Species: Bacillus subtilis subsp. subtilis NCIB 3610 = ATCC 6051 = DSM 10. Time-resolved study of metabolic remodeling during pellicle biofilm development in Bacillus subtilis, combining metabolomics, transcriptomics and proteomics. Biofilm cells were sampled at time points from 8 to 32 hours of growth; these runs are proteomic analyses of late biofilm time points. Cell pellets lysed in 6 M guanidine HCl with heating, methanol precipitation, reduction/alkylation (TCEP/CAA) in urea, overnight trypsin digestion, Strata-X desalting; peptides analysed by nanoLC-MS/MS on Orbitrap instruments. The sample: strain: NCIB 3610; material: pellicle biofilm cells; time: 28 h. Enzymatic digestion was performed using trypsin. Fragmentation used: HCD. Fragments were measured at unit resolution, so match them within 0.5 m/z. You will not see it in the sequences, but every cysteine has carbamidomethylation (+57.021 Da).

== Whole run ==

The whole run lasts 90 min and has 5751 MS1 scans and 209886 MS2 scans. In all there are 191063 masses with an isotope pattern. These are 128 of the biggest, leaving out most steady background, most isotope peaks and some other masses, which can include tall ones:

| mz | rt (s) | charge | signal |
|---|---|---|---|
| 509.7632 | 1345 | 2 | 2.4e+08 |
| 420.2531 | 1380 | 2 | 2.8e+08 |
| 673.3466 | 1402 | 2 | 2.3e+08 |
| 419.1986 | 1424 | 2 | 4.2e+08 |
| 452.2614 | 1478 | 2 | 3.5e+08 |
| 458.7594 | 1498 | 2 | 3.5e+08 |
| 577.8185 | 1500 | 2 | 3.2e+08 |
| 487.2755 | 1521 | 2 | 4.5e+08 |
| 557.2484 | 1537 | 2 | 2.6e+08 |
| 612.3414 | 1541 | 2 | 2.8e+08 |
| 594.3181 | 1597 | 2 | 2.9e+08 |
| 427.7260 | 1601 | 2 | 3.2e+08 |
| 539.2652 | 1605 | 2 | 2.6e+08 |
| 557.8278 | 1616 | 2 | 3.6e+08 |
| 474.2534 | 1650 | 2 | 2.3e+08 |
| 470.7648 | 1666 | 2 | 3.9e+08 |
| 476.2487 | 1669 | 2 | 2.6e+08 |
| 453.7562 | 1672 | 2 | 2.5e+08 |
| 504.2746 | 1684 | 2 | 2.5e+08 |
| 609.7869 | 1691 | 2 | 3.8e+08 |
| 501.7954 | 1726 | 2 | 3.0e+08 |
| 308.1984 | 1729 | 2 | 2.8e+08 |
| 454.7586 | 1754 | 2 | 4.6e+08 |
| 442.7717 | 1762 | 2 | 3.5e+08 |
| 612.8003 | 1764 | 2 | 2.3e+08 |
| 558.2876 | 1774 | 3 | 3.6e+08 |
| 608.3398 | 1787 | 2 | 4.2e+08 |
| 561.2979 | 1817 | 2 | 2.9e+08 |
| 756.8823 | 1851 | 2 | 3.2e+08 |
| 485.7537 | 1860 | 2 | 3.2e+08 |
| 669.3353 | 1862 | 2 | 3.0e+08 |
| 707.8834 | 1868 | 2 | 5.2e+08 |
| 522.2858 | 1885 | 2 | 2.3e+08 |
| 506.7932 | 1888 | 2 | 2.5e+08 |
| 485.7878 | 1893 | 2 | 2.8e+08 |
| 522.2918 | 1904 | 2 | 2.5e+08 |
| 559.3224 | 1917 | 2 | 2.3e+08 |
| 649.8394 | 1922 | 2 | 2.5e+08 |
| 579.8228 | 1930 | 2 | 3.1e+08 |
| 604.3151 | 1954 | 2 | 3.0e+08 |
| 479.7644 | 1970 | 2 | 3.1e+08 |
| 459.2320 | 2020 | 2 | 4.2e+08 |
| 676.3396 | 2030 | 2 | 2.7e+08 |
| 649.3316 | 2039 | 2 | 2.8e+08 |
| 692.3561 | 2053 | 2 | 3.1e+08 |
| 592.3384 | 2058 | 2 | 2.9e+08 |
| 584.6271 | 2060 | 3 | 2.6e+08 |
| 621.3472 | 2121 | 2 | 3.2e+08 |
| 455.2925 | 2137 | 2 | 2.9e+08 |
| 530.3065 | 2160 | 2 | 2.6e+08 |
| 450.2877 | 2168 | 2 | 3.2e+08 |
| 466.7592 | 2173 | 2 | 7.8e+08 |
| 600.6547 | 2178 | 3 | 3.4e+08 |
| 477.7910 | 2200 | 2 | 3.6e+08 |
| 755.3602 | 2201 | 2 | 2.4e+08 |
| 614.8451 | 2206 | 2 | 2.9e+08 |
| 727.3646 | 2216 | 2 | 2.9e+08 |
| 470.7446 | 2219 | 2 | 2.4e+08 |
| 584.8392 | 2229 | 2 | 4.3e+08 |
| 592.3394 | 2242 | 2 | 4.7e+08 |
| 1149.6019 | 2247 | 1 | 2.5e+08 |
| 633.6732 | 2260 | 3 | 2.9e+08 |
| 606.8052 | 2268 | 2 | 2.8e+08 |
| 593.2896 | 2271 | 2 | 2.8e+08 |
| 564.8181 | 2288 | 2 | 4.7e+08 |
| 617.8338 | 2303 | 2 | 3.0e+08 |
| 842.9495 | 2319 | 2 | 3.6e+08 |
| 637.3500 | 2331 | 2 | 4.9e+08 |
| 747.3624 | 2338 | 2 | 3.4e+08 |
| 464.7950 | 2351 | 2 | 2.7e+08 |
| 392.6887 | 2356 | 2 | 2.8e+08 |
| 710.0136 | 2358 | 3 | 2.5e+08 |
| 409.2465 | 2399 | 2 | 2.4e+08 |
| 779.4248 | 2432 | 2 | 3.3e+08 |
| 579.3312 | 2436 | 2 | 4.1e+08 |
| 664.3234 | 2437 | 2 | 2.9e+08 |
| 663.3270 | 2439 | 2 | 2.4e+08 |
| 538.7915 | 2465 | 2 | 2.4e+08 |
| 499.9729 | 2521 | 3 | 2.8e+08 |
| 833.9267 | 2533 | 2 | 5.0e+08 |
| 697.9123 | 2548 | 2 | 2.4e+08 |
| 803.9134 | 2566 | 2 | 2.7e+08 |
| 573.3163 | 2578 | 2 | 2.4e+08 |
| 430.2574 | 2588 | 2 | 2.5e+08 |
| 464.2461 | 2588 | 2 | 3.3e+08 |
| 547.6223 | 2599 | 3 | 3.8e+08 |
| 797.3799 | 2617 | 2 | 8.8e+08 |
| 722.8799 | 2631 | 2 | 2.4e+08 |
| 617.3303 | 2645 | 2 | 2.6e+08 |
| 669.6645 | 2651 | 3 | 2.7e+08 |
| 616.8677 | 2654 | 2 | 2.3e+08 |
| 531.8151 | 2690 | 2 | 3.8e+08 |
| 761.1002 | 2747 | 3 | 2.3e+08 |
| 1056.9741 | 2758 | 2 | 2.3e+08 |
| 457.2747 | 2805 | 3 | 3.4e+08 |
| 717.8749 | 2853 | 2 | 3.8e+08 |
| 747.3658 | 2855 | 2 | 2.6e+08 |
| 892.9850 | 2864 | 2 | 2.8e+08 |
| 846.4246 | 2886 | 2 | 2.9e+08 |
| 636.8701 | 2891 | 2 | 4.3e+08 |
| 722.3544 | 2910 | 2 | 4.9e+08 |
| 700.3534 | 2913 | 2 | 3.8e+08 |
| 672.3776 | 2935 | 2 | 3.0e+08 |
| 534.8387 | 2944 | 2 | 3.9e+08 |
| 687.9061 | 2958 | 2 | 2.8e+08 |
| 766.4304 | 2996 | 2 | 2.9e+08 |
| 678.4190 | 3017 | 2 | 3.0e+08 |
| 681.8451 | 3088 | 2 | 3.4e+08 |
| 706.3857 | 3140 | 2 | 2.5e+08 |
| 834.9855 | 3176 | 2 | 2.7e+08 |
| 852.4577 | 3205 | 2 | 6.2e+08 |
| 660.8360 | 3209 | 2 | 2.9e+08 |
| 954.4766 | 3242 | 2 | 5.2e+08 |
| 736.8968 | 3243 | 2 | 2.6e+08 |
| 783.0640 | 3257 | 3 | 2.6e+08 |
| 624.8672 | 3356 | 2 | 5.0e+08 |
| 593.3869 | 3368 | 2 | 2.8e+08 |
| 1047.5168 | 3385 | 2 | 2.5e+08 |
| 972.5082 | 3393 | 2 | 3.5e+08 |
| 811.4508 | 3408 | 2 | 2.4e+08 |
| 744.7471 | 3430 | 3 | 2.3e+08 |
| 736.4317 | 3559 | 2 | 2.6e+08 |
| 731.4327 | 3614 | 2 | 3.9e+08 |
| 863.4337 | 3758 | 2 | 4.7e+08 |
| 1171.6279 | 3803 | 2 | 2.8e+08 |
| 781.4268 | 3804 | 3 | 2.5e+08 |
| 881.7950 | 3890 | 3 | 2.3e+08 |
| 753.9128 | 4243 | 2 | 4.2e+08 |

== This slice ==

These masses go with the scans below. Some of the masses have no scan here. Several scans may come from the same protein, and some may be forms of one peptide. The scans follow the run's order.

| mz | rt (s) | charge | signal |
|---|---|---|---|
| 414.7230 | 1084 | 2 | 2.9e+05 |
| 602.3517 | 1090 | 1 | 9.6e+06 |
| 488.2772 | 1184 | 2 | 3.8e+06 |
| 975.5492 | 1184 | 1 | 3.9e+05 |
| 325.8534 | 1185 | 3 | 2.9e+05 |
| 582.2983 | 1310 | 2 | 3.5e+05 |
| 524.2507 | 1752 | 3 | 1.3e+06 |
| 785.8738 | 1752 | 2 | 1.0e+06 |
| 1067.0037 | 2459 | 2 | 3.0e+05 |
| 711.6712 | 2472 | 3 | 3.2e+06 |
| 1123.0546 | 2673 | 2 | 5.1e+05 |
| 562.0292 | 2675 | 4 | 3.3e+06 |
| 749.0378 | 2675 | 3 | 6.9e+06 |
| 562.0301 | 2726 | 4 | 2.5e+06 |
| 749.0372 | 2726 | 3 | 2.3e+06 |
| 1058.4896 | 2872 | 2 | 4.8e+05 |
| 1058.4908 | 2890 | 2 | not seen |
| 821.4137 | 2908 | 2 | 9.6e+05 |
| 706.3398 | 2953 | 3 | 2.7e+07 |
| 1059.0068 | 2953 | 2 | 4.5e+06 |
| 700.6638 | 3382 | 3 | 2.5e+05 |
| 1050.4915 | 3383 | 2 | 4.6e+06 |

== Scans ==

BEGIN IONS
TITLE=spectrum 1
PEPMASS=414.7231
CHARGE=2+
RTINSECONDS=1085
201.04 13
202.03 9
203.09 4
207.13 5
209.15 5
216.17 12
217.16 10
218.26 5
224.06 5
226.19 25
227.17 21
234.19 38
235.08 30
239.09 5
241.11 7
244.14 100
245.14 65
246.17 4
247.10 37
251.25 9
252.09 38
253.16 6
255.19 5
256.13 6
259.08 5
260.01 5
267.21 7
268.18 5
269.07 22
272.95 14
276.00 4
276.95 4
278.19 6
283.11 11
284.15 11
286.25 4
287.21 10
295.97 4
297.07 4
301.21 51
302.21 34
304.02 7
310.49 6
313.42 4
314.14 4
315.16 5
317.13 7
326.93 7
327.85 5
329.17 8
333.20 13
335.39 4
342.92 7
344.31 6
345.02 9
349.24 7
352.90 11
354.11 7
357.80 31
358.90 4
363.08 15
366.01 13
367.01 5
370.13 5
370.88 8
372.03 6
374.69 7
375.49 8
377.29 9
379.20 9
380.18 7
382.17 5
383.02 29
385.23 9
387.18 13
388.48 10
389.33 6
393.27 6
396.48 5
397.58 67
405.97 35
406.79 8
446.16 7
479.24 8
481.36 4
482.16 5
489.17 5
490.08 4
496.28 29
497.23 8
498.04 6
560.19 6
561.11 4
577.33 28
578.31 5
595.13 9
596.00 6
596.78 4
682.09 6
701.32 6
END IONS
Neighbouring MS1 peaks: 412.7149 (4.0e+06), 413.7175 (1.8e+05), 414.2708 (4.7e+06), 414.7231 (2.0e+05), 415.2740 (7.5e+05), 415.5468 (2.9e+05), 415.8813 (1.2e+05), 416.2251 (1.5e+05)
Marked peaks:
216.17: y2-18
224.06: a2
234.19: y2
252.09: b2
315.16: y3-18
333.20: y3
357.80: y6^2
383.02: b3
405.97: precursor-18^2
479.24: b4-17
496.28: b4
497.23: b4 iso1
577.33: y5
Proposed peptide: NHMIVSK
Assignment confidence: 99%
Could also be: none found

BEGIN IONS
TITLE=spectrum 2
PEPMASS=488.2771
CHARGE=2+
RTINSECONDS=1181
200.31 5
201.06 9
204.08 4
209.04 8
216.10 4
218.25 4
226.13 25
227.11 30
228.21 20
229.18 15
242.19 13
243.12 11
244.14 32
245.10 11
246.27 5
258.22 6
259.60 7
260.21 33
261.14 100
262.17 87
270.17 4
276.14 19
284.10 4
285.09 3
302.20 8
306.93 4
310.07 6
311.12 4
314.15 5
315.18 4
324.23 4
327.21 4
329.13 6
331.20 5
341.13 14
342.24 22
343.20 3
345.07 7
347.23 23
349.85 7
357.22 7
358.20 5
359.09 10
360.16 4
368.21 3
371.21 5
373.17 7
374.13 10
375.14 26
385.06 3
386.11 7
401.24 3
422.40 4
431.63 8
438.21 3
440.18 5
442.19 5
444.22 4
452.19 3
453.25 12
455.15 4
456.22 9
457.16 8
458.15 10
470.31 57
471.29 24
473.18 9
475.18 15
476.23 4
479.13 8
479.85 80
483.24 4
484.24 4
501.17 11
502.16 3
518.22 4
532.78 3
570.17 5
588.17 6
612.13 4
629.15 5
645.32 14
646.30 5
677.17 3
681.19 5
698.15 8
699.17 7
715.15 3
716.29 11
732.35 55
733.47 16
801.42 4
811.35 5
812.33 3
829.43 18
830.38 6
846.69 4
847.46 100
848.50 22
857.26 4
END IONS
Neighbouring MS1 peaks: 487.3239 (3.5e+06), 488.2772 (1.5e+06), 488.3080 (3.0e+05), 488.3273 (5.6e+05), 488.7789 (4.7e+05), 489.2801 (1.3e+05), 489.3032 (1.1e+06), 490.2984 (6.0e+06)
Marked peaks:
216.10: a2
226.13: b2-18
227.11: b2-17
242.19: y2-18
244.14: b2
260.21: y2
314.15: b3-17
331.20: b3
347.23: y3
371.21: b4-17
475.18: y4
476.23: y4 iso1
479.13: precursor-18^2
483.24: b5-18
501.17: b5
502.16: b5 iso1
645.32: y6
646.30: y6 iso1
716.29: b7
732.35: y7
733.47: y7 iso1
829.43: b8
847.46: y8
848.50: y8 iso1
Proposed peptide: KDSGIQSLK
Assignment confidence: 99%
Could also be: none found

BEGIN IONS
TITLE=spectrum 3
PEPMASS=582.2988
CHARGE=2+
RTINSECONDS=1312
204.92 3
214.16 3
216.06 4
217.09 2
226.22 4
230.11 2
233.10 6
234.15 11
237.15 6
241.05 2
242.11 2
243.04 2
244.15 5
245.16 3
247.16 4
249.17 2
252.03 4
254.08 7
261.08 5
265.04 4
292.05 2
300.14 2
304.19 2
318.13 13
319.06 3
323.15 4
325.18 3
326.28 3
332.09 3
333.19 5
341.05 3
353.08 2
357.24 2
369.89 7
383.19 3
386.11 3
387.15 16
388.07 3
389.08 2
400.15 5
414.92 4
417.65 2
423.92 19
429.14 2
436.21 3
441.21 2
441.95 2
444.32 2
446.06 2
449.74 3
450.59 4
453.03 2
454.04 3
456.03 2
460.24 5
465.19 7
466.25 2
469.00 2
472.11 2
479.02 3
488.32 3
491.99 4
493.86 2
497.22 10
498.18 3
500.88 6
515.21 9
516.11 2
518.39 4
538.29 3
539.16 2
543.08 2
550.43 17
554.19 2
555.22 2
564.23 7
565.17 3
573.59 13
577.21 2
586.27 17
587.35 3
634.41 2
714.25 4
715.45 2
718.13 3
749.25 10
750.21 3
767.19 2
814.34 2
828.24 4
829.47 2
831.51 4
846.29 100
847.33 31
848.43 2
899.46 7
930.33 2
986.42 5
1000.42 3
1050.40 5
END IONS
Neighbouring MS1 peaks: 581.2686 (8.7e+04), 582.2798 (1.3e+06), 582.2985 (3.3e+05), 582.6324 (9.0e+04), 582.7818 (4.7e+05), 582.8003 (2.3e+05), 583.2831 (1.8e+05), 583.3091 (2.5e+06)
Against scan 1, this peptide measures about 335.15 Da heavier. The peaks in common include scan 1's y2 and y3. Moved by the same mass: that scan's b4 to 831.51 (b7 here).
Marked peaks:
234.15: y2
237.15: a2
247.16: b2-18
265.04: b2
318.13: b3-18
333.19: y3
573.59: precursor-18^2
831.51: b7
899.46: y8
Proposed peptide: YTANHMIVSK
Assignment confidence: 99%
Could also be: none found

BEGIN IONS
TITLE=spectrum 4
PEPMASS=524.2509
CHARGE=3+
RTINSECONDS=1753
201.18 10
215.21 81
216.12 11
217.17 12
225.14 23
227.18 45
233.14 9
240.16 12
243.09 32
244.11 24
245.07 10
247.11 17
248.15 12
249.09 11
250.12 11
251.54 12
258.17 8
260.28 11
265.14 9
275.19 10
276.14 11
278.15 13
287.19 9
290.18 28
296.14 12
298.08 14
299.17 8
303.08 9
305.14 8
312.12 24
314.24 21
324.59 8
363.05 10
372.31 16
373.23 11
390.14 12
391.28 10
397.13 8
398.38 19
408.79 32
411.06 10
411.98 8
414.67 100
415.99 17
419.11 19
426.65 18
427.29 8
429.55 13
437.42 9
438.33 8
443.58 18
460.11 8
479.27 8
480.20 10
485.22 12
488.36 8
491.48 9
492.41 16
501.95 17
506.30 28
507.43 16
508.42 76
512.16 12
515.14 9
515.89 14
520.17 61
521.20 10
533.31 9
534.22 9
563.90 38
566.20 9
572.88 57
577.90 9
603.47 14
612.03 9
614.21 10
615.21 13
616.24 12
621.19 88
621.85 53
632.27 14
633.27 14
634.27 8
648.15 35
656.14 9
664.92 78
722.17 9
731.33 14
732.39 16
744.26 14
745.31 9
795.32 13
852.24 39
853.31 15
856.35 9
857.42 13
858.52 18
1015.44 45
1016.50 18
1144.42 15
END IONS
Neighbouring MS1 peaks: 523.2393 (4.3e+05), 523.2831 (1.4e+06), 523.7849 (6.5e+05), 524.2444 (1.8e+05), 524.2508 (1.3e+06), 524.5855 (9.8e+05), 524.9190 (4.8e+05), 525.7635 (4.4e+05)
Marked peaks:
215.21: a2
243.09: b2
290.18: y2
312.12: b3-18
398.38: y6^2
414.67: y10^3
419.11: y3
426.65: y7^2
427.29: b4
508.42: y8^2
520.17: y4
521.20: y4 iso1
572.88: y9^2
621.19: y10^2
648.15: y5
664.92: y11^2
795.32: y6
852.24: y7
853.31: y7 iso1
1015.44: y8
1016.50: y8 iso1
1144.42: y9
Proposed peptide: ELSPEYGFKTEDR
Assignment confidence: 99%
Could also be: none found

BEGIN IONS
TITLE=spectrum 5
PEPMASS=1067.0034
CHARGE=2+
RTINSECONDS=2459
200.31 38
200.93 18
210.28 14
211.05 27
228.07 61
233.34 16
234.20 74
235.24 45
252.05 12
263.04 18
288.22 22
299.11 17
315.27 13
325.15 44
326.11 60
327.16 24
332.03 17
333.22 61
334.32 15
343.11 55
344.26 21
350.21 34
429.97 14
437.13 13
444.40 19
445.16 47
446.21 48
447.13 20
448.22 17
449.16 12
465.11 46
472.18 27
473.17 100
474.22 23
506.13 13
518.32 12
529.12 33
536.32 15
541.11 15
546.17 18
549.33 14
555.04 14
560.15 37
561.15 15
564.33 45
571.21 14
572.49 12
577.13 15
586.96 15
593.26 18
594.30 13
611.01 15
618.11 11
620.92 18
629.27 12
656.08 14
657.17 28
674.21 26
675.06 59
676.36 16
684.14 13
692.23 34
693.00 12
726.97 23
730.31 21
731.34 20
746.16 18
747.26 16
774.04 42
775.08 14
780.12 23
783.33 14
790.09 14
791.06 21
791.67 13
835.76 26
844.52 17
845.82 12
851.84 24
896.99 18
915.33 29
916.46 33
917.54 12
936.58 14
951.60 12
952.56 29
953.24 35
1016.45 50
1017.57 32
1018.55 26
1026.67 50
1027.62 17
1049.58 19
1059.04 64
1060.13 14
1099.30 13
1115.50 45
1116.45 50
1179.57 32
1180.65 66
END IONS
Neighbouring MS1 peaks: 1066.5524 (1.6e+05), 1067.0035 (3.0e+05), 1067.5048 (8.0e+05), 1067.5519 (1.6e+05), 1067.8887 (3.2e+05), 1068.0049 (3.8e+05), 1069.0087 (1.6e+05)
Marked peaks:
211.05: b2-17
228.07: b2
234.20: y2
325.15: b3-18
326.11: b3-17
333.22: y3
343.11: b3
446.21: y4
472.18: b4-18
473.17: b4-17
474.22: b4-17 iso1
560.15: b5-17
561.15: b5-17 iso1
577.13: b5
593.26: y5
674.21: b6-18
692.23: b6
730.31: y6
844.52: y7 or b14^2
915.33: y8
1016.45: y9
1017.57: y9 iso1
1179.57: y10
Proposed peptide: QVDFSDVYYTANHM[Oxidation]IVSK
Assignment confidence: 99%
Could also be: none found

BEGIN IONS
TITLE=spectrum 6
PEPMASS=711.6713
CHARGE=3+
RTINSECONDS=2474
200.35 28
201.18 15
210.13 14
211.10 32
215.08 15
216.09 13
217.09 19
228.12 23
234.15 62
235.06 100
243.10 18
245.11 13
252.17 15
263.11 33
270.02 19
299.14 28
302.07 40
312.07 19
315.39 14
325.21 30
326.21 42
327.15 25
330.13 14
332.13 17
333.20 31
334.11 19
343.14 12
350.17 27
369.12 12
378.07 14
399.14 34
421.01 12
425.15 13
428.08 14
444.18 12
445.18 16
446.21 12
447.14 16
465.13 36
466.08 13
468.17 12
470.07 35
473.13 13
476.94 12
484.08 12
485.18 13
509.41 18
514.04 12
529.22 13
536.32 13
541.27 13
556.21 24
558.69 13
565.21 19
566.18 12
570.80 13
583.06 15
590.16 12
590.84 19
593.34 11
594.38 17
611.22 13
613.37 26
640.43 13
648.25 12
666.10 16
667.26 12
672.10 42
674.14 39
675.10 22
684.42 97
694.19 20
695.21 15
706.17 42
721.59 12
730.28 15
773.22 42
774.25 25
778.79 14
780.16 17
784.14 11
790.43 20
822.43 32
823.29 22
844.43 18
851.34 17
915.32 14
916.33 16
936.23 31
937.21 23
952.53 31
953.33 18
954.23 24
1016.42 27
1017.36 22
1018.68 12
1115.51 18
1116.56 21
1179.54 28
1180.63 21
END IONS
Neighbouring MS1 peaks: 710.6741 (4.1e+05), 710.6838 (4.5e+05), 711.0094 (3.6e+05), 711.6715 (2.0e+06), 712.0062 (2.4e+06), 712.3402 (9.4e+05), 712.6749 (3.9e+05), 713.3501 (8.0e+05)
The same neutral mass as scan 5, in a different charge state and at about the same time. The peaks in common include that scan's b3, y2, y3, y5, y6, y8, y9 and y10.
Marked peaks:
210.13: b2-18
211.10: b2-17
228.12: b2
234.15: y2
325.21: b3-18
333.20: y3
343.14: b3
593.34: y5
672.10: y11^2
721.59: y12^2
730.28: y6
778.79: y13^2
822.43: y14^2
844.43: y7 or b14^2
915.32: y8
1016.42: y9
1017.36: y9 iso1
1179.54: y10
1180.63: y10 iso1
Proposed peptide: QVDFSDVYYTANHM[Oxidation]IVSK
Assignment confidence: 99%
Could also be: none found

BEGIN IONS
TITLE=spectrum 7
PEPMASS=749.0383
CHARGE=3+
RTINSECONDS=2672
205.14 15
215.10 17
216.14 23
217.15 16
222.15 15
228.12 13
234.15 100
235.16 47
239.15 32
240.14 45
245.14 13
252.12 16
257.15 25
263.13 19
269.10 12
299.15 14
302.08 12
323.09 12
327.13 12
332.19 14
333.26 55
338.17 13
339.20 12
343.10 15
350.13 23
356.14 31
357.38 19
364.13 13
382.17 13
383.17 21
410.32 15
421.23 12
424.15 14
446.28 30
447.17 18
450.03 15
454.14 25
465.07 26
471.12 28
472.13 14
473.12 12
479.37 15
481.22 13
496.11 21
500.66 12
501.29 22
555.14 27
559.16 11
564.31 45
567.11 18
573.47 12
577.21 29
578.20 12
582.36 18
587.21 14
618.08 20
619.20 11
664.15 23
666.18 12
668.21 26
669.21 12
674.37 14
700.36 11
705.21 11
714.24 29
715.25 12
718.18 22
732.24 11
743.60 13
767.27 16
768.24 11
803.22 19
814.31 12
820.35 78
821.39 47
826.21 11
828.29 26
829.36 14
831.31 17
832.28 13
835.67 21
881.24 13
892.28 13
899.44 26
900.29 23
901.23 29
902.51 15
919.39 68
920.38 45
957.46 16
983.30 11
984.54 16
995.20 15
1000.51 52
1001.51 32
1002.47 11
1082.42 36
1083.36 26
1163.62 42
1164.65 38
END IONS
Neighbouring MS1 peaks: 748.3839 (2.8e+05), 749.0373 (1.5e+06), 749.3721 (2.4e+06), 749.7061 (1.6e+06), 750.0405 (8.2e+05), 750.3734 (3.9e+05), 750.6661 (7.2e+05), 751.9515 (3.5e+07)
Against scan 3, this peptide measures about 1081.51 Da heavier. The peaks in common include that scan's y2, y3 and y8.
Marked peaks:
234.15: y2
239.15: b2-18
257.15: b2
333.26: y3
338.17: b3-18
356.14: b3
446.28: y4
471.12: b4
500.66: y9^2
577.21: y5
578.20: y5 iso1
582.36: y10^2
705.21: b6
714.24: y6
715.25: y6 iso1
814.31: y14^2
820.35: b7
821.39: b7 iso1
828.29: y7
829.36: y7 iso1
899.44: y8
919.39: b8
920.38: b8 iso1
995.20: y17^2
1000.51: y9
1001.51: y9 iso1
1082.42: b9
1083.36: b9 iso1
1163.62: y10
1164.65: y10 iso1
Proposed peptide: KQVDFSDVYYTANHMIVSK
Assignment confidence: 99%
Could also be: none found

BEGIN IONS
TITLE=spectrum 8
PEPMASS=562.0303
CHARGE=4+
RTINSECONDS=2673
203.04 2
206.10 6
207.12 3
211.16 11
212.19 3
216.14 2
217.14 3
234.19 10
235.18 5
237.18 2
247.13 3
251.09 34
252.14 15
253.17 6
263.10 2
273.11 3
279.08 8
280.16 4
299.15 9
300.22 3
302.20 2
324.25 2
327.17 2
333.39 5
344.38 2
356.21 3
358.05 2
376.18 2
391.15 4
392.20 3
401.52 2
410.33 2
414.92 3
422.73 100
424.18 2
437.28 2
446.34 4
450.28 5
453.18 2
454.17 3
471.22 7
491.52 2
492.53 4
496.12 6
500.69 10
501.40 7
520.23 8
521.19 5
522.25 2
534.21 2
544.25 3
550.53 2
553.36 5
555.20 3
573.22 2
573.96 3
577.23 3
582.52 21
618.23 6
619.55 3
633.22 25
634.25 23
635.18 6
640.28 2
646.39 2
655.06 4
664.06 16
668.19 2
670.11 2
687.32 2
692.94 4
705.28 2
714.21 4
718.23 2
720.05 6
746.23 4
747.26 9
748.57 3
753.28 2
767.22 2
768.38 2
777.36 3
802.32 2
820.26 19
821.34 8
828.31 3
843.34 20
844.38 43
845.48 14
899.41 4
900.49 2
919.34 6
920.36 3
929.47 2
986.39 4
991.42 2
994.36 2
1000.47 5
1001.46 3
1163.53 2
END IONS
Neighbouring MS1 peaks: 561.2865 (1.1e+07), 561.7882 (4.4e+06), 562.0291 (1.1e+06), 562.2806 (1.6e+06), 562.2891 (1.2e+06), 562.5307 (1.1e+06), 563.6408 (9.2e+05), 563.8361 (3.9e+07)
Same neutral mass as scan 7, in a different charge state and at about the same time. The peaks in common include that scan's y4, y5, y7, y8, y9, y9^2, y10 and y10^2.
Marked peaks:
234.19: y2
356.21: b3
446.34: y4
453.18: b4-18
454.17: b4-17
471.22: b4
500.69: y9^2
577.23: y5
582.52: y10^2
618.23: b5
705.28: b6
820.26: b7
821.34: b7 iso1
828.31: y7
899.41: y8
900.49: y8 iso1
919.34: b8
920.36: b8 iso1
1000.47: y9
1001.46: y9 iso1
1163.53: y10
Proposed peptide: KQVDFSDVYYTANHMIVSK
Assignment confidence: 99%
Could also be: none found

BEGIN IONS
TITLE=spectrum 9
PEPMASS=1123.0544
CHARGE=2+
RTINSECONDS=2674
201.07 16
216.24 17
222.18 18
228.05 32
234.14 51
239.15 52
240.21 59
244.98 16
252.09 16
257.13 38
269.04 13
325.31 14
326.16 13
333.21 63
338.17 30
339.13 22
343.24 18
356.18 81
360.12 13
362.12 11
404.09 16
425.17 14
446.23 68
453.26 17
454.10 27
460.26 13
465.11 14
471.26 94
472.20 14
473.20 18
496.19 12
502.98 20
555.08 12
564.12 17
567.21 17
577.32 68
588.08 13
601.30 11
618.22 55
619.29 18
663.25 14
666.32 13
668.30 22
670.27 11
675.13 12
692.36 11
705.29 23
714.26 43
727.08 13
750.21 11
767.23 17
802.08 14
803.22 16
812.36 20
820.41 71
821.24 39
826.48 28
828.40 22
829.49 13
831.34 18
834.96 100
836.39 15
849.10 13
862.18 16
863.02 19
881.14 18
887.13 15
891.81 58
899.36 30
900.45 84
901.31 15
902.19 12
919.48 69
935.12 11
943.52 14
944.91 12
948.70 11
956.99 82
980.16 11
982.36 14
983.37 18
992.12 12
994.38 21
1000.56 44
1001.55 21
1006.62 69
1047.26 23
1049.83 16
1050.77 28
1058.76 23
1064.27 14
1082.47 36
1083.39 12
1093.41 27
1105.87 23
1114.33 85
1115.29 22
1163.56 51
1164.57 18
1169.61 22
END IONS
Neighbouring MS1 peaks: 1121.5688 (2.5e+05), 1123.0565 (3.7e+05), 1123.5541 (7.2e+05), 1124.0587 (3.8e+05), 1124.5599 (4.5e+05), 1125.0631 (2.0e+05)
Same neutral mass as scan 7, in a different charge state and at about the same time. Recurring here: that scan's y3, y4, y5, y6, y7, y8, y9 and y10.
Marked peaks:
234.14: y2
239.15: b2-18
240.21: b2-17
257.13: b2
333.21: y3
338.17: b3-18
356.18: b3
446.23: y4
453.26: b4-18
471.26: b4
472.20: b4 iso1
577.32: y5
601.30: b5-17
618.22: b5
619.29: b5 iso1
705.29: b6
714.26: y6
820.41: b7
821.24: b7 iso1
828.40: y7
829.49: y7 iso1
834.96: b14^2
899.36: y8
900.45: b15^2
919.48: b8
956.99: b16^2
1000.56: y9
1001.55: y9 iso1
1006.62: b17^2
1082.47: b9
1083.39: b9 iso1
1114.33: precursor-18^2
1163.56: y10
1164.57: y10 iso1
Proposed peptide: KQVDFSDVYYTANHMIVSK
Assignment confidence: 99%
Could also be: none found

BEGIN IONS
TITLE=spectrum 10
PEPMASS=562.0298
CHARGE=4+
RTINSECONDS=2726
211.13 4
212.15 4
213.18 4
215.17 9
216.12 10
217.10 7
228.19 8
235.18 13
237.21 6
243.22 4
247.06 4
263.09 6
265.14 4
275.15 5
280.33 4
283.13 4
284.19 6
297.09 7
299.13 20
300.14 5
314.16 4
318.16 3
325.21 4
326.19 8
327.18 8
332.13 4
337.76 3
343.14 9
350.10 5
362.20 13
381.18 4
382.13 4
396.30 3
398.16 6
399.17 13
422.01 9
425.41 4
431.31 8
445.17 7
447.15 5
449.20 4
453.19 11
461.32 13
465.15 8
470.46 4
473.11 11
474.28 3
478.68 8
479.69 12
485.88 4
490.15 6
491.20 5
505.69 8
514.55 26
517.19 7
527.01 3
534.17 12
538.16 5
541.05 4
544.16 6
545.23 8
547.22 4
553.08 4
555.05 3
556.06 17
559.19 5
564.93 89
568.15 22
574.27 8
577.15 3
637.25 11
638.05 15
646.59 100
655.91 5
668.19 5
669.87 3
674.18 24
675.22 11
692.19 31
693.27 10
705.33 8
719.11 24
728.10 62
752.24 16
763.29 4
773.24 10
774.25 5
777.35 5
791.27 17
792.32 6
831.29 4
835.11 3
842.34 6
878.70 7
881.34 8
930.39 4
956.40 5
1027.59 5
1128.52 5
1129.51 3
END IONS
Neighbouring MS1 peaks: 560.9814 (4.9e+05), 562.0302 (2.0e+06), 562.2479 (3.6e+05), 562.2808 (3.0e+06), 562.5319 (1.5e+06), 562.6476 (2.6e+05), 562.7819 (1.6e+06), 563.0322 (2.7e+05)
Relative to scan 5, the neutral mass is about 112.10 Da heavier. The peaks in common include that scan's b2, b3, b5 and b6. Moved by the same mass: that scan's y5 to 705.33 (y6 here), y6 to 842.34 (y7 here), y8 to 1027.59 (y9 here), y9 to 1128.52 (y10 here).
Marked peaks:
228.19: b2
275.15: y2
343.14: b3
362.20: y3
422.01: y7^2
431.31: y11^3
461.32: y4
473.11: b4-17
474.28: b4-17 iso1
490.15: b4
514.55: y9^2
564.93: y10^2
574.27: y5
577.15: b5
646.59: y11^2
674.18: b6-18
692.19: b6
693.27: b6 iso1
705.33: y6
728.10: y12^2
773.24: b7-18
791.27: b7
792.32: b7 iso1
842.34: y7
956.40: y8
1027.59: y9
1128.52: y10
1129.51: y10 iso1
Proposed peptide: QVDFSDVYYTANHMIVSKK
Assignment confidence: 99%
Could also be: none found

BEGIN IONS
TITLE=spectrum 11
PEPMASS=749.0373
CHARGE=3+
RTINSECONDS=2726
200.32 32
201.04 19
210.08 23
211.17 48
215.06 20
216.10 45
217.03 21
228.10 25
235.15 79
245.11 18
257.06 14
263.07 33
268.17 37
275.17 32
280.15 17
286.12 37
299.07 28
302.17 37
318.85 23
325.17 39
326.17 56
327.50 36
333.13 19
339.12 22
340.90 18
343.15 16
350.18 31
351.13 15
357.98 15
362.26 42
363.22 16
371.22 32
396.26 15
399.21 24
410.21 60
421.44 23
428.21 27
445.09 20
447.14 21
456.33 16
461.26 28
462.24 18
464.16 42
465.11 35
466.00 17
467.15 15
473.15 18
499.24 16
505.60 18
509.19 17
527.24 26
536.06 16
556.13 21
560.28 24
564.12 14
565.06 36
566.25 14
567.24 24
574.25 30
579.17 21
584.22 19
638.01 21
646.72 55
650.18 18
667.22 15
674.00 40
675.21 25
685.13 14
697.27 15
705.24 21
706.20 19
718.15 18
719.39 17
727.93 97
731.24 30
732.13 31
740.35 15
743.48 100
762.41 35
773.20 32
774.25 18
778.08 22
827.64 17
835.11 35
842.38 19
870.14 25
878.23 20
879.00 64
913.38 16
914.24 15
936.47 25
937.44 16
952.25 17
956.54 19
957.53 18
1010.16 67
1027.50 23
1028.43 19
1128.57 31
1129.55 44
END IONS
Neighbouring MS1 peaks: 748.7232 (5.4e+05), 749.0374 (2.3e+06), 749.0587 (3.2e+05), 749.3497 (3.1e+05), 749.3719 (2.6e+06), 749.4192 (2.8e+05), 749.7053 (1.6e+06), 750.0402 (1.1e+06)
Same neutral mass as scan 10, in a different charge state and at about the same time. Shared peaks include that scan's y6, y7, y8, y9, y10, y10^2, y11^2 and y12^2.
Marked peaks:
210.08: b2-18
228.10: b2
275.17: y2
343.15: b3
362.26: y3
461.26: y4
560.28: b5-17
565.06: y10^2
574.25: y5
646.72: y11^2
705.24: y6
727.93: y12^2
835.11: y14^2
842.38: y7
936.47: b8-18
937.44: b8-18 iso1
952.25: y16^2
956.54: y8
1027.50: y9
1028.43: y9 iso1
1128.57: y10
Proposed peptide: QVDFSDVYYTANHMIVSKK
Assignment confidence: 99%
Could also be: none found

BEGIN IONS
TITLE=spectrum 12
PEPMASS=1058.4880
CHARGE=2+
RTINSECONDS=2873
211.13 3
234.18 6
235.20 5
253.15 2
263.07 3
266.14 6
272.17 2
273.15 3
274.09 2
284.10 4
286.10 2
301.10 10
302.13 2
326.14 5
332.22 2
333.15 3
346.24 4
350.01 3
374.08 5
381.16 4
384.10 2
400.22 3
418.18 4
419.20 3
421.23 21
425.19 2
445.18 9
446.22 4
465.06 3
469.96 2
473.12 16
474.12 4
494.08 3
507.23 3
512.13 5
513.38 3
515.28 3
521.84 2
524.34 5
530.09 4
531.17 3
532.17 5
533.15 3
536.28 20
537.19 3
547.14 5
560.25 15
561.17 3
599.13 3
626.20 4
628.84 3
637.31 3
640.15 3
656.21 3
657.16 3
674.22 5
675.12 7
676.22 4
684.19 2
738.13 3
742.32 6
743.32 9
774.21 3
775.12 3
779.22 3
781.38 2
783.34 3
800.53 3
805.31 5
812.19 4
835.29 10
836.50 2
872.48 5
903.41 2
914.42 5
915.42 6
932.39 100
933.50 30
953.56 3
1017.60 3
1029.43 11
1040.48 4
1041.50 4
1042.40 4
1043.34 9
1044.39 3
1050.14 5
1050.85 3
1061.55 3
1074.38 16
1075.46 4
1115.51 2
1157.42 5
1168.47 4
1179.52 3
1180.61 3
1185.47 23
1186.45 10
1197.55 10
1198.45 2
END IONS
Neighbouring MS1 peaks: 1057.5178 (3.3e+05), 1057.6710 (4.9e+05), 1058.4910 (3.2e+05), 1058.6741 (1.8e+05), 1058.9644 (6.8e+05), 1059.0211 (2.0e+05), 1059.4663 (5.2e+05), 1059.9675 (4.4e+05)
Against scan 6, the neutral mass is about 17.03 Da lighter. Recurring here: scan 6's y2, y3, y8 and y10. Moved by the same mass: that scan's b2 to 211.13, b3 to 326.14.
Marked peaks:
211.13: b2
234.18: y2
326.14: b3
333.15: y3
445.18: a4
473.12: b4
474.12: b4 iso1
560.25: b5
561.17: b5 iso1
915.42: y8
1179.52: y10
Proposed peptide: [Gln->pyro-Glu]-QVDFSDVYYTANHM[Oxidation]IVSK
Assignment confidence: 90%
Could also be: none found

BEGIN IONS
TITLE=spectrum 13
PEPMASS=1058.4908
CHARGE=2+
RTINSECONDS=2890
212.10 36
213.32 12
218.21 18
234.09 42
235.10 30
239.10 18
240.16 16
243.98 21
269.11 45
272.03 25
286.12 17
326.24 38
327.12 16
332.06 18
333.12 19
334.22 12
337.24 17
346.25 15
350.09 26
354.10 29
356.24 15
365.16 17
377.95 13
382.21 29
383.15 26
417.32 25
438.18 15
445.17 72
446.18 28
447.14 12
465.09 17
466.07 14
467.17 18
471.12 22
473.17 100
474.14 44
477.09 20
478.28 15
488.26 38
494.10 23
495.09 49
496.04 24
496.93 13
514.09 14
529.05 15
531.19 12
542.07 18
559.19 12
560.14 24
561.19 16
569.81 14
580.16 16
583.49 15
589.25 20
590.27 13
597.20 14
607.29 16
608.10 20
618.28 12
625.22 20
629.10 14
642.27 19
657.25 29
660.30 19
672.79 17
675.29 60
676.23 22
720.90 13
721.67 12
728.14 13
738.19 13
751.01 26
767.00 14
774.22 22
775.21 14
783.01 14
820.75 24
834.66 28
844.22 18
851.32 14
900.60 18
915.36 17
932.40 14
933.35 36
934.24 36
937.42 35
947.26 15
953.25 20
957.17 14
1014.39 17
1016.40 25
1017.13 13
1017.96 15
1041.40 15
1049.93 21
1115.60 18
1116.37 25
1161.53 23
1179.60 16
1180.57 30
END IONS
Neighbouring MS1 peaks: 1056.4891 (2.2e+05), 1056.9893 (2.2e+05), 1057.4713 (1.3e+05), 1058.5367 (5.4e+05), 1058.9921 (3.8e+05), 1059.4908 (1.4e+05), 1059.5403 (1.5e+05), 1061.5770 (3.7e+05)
The same precursor as scan 12 and at about the same time. Shared peaks include that scan's b3, b4, b5, y2, y3, y8 and y10.
Marked peaks:
234.09: y2
326.24: b3
333.12: y3
445.17: a4
473.17: b4
474.14: b4 iso1
560.14: b5
657.25: b6-18
675.29: b6
676.23: b6 iso1
915.36: y8
937.42: b8
1161.53: y10-18
1179.60: y10
Proposed peptide: [Gln->pyro-Glu]-QVDFSDVYYTANHM[Oxidation]IVSK
Assignment confidence: 99%
Could also be: none found

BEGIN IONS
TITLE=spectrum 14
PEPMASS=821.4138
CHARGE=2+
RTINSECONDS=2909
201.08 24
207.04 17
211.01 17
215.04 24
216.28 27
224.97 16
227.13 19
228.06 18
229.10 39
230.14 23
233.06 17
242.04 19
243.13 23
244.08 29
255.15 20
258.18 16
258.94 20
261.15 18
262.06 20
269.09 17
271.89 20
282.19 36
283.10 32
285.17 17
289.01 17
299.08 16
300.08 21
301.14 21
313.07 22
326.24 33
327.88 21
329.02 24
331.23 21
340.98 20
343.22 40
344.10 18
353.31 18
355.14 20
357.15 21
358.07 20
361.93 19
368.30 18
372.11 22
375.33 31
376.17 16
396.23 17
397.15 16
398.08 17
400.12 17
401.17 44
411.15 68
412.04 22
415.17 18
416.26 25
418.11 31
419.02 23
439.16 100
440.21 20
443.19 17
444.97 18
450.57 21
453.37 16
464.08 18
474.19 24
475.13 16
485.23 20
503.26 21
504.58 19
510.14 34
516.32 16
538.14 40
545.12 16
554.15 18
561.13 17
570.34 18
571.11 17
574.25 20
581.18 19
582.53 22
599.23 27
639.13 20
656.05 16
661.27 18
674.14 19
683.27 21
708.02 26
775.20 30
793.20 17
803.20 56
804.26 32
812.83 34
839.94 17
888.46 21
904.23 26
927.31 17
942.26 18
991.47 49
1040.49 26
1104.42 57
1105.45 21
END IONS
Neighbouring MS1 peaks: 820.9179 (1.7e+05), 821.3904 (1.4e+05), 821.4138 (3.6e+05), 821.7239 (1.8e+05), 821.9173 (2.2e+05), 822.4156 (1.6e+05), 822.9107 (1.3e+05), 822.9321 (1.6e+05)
Marked peaks:
211.01: b2
326.24: b3
401.17: y3
411.15: a4
439.16: b4
440.21: b4 iso1
538.14: b5
599.23: y5
904.23: y8
942.26: b9
991.47: y9
1104.42: y10
1105.45: y10 iso1
Proposed peptide: [Gln->pyro-Glu]-QVDLVLSGM[Oxidation]TPTPER
Assignment confidence: 99%
Could also be: none found

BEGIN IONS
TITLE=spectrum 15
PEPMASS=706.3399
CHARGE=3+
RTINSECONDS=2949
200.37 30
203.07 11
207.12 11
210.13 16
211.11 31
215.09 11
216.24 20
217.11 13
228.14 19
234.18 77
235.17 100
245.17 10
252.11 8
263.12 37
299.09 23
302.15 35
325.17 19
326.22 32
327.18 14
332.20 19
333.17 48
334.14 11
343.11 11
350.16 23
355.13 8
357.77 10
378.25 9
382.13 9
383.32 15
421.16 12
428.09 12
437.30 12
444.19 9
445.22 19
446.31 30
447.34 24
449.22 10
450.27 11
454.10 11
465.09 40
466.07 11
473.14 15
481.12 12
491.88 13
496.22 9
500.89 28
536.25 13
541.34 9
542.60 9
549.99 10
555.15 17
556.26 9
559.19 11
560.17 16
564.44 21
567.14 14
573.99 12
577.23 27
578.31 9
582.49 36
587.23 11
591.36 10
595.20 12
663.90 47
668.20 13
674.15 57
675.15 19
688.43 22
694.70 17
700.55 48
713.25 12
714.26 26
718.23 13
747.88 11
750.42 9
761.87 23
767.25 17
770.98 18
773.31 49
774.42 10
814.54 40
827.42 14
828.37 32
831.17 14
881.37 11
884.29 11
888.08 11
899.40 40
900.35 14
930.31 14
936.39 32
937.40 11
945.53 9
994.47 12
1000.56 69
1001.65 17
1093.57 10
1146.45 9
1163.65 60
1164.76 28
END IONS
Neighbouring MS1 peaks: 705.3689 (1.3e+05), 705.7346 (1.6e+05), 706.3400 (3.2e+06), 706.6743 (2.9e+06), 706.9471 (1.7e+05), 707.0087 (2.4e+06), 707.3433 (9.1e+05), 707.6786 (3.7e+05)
Against scan 6, this peptide measures about 15.99 Da lighter. The peaks in common include that scan's b2, b3, y2 and y3. Moved by the same mass, divided by the ion's charge: scan 6's y6 to 714.26, y8 to 899.40, y9 to 1000.56, y10 to 1163.65, y12^2 to 713.25.
Marked peaks:
210.13: b2-18
211.11: b2-17
228.14: b2
234.18: y2
333.17: y3
343.11: b3
446.31: y4
473.14: b4-17
500.89: y9^2
577.23: y5 or b5
582.49: y10^2
663.90: y11^2 or y17^3
674.15: b6-18
675.15: b6-18 iso1
700.55: precursor-18^3
713.25: y12^2
714.26: y6
770.98: b13^2 or y13^2
773.31: b7-18
774.42: b7-18 iso1
814.54: y14^2
828.37: y7
888.08: y15^2
899.40: y8
900.35: y8 iso1
936.39: b8-18 or y16-18^2
945.53: y16^2
1000.56: y9
1001.65: y9 iso1
1163.65: y10
1164.76: y10 iso1
Proposed peptide: QVDFSDVYYTANHMIVSK
Assignment confidence: 99%
Could also be: none found

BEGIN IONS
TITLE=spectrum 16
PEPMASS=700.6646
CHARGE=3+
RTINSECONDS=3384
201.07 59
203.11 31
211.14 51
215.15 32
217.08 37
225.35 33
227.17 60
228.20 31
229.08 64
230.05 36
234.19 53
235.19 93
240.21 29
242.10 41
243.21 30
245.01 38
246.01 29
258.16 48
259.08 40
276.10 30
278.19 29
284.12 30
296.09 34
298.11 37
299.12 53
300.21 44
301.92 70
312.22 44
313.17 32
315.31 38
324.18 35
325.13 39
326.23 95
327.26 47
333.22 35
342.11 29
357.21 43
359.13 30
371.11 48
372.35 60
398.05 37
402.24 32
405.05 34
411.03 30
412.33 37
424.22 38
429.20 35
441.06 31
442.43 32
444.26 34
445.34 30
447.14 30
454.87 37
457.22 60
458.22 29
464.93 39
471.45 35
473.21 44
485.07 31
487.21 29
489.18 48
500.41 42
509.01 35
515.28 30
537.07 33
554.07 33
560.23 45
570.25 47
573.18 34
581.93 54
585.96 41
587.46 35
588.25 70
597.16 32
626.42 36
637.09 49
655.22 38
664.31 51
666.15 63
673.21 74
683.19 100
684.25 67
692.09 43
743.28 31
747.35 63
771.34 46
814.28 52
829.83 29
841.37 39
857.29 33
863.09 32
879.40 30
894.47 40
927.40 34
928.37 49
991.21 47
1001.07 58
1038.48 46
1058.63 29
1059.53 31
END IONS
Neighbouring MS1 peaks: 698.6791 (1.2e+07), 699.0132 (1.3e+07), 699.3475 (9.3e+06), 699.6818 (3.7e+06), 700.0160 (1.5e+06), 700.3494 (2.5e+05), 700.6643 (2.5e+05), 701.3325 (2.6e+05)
Against scan 12, this peptide measures about 15.99 Da lighter. Recurring here: scan 12's b2, b3, b4, b5, y2 and y3.
Marked peaks:
211.14: b2
234.19: y2
298.11: a3
326.23: b3
333.22: y3
473.21: b4
560.23: b5
637.09: b11^2
Proposed peptide: [Gln->pyro-Glu]-QVDFSDVYYTANHMIVSK
Assignment confidence: 95%
Could also be: none found

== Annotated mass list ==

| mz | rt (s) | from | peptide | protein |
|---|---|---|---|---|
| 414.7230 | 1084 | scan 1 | NHMIVSK | artP |
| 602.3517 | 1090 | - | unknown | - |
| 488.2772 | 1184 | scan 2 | KDSGIQSLK | artP |
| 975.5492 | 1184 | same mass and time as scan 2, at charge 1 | KDSGIQSLK | artP |
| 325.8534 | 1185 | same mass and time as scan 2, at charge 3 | KDSGIQSLK | artP |
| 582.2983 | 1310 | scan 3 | YTANHMIVSK | artP |
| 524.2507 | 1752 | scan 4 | ELSPEYGFKTEDR | artP |
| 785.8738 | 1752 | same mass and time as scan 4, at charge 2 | ELSPEYGFKTEDR | artP |
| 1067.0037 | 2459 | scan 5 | QVDFSDVYYTANHM[Oxidation]IVSK | artP |
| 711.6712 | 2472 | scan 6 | QVDFSDVYYTANHM[Oxidation]IVSK | artP |
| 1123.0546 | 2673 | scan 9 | KQVDFSDVYYTANHMIVSK | artP |
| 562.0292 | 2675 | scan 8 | KQVDFSDVYYTANHMIVSK | artP |
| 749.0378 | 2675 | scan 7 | KQVDFSDVYYTANHMIVSK | artP |
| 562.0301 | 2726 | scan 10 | QVDFSDVYYTANHMIVSKK | artP |
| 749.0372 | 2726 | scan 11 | QVDFSDVYYTANHMIVSKK | artP |
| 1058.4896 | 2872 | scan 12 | [Gln->pyro-Glu]-QVDFSDVYYTANHM[Oxidation]IVSK | artP |
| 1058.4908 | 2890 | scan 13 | [Gln->pyro-Glu]-QVDFSDVYYTANHM[Oxidation]IVSK | artP |
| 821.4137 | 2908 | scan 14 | [Gln->pyro-Glu]-QVDLVLSGM[Oxidation]TPTPER | artP |
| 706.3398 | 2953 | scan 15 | QVDFSDVYYTANHMIVSK | artP |
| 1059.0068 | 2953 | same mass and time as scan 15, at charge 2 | QVDFSDVYYTANHMIVSK | artP |
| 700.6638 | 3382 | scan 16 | [Gln->pyro-Glu]-QVDFSDVYYTANHMIVSK | artP |
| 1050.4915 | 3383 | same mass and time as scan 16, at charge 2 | [Gln->pyro-Glu]-QVDFSDVYYTANHMIVSK | artP |

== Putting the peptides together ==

- Scans 1, 2, 3, 4, 5, 6, 7, 8, 9, 10, 11, 12, 13, 14, 15 and 16: 8 peptides of Arginine-binding extracellular protein ArtP (artP, P54535). These scans cover residues 90-104, 106-133 and 154-166 of its 255 residues.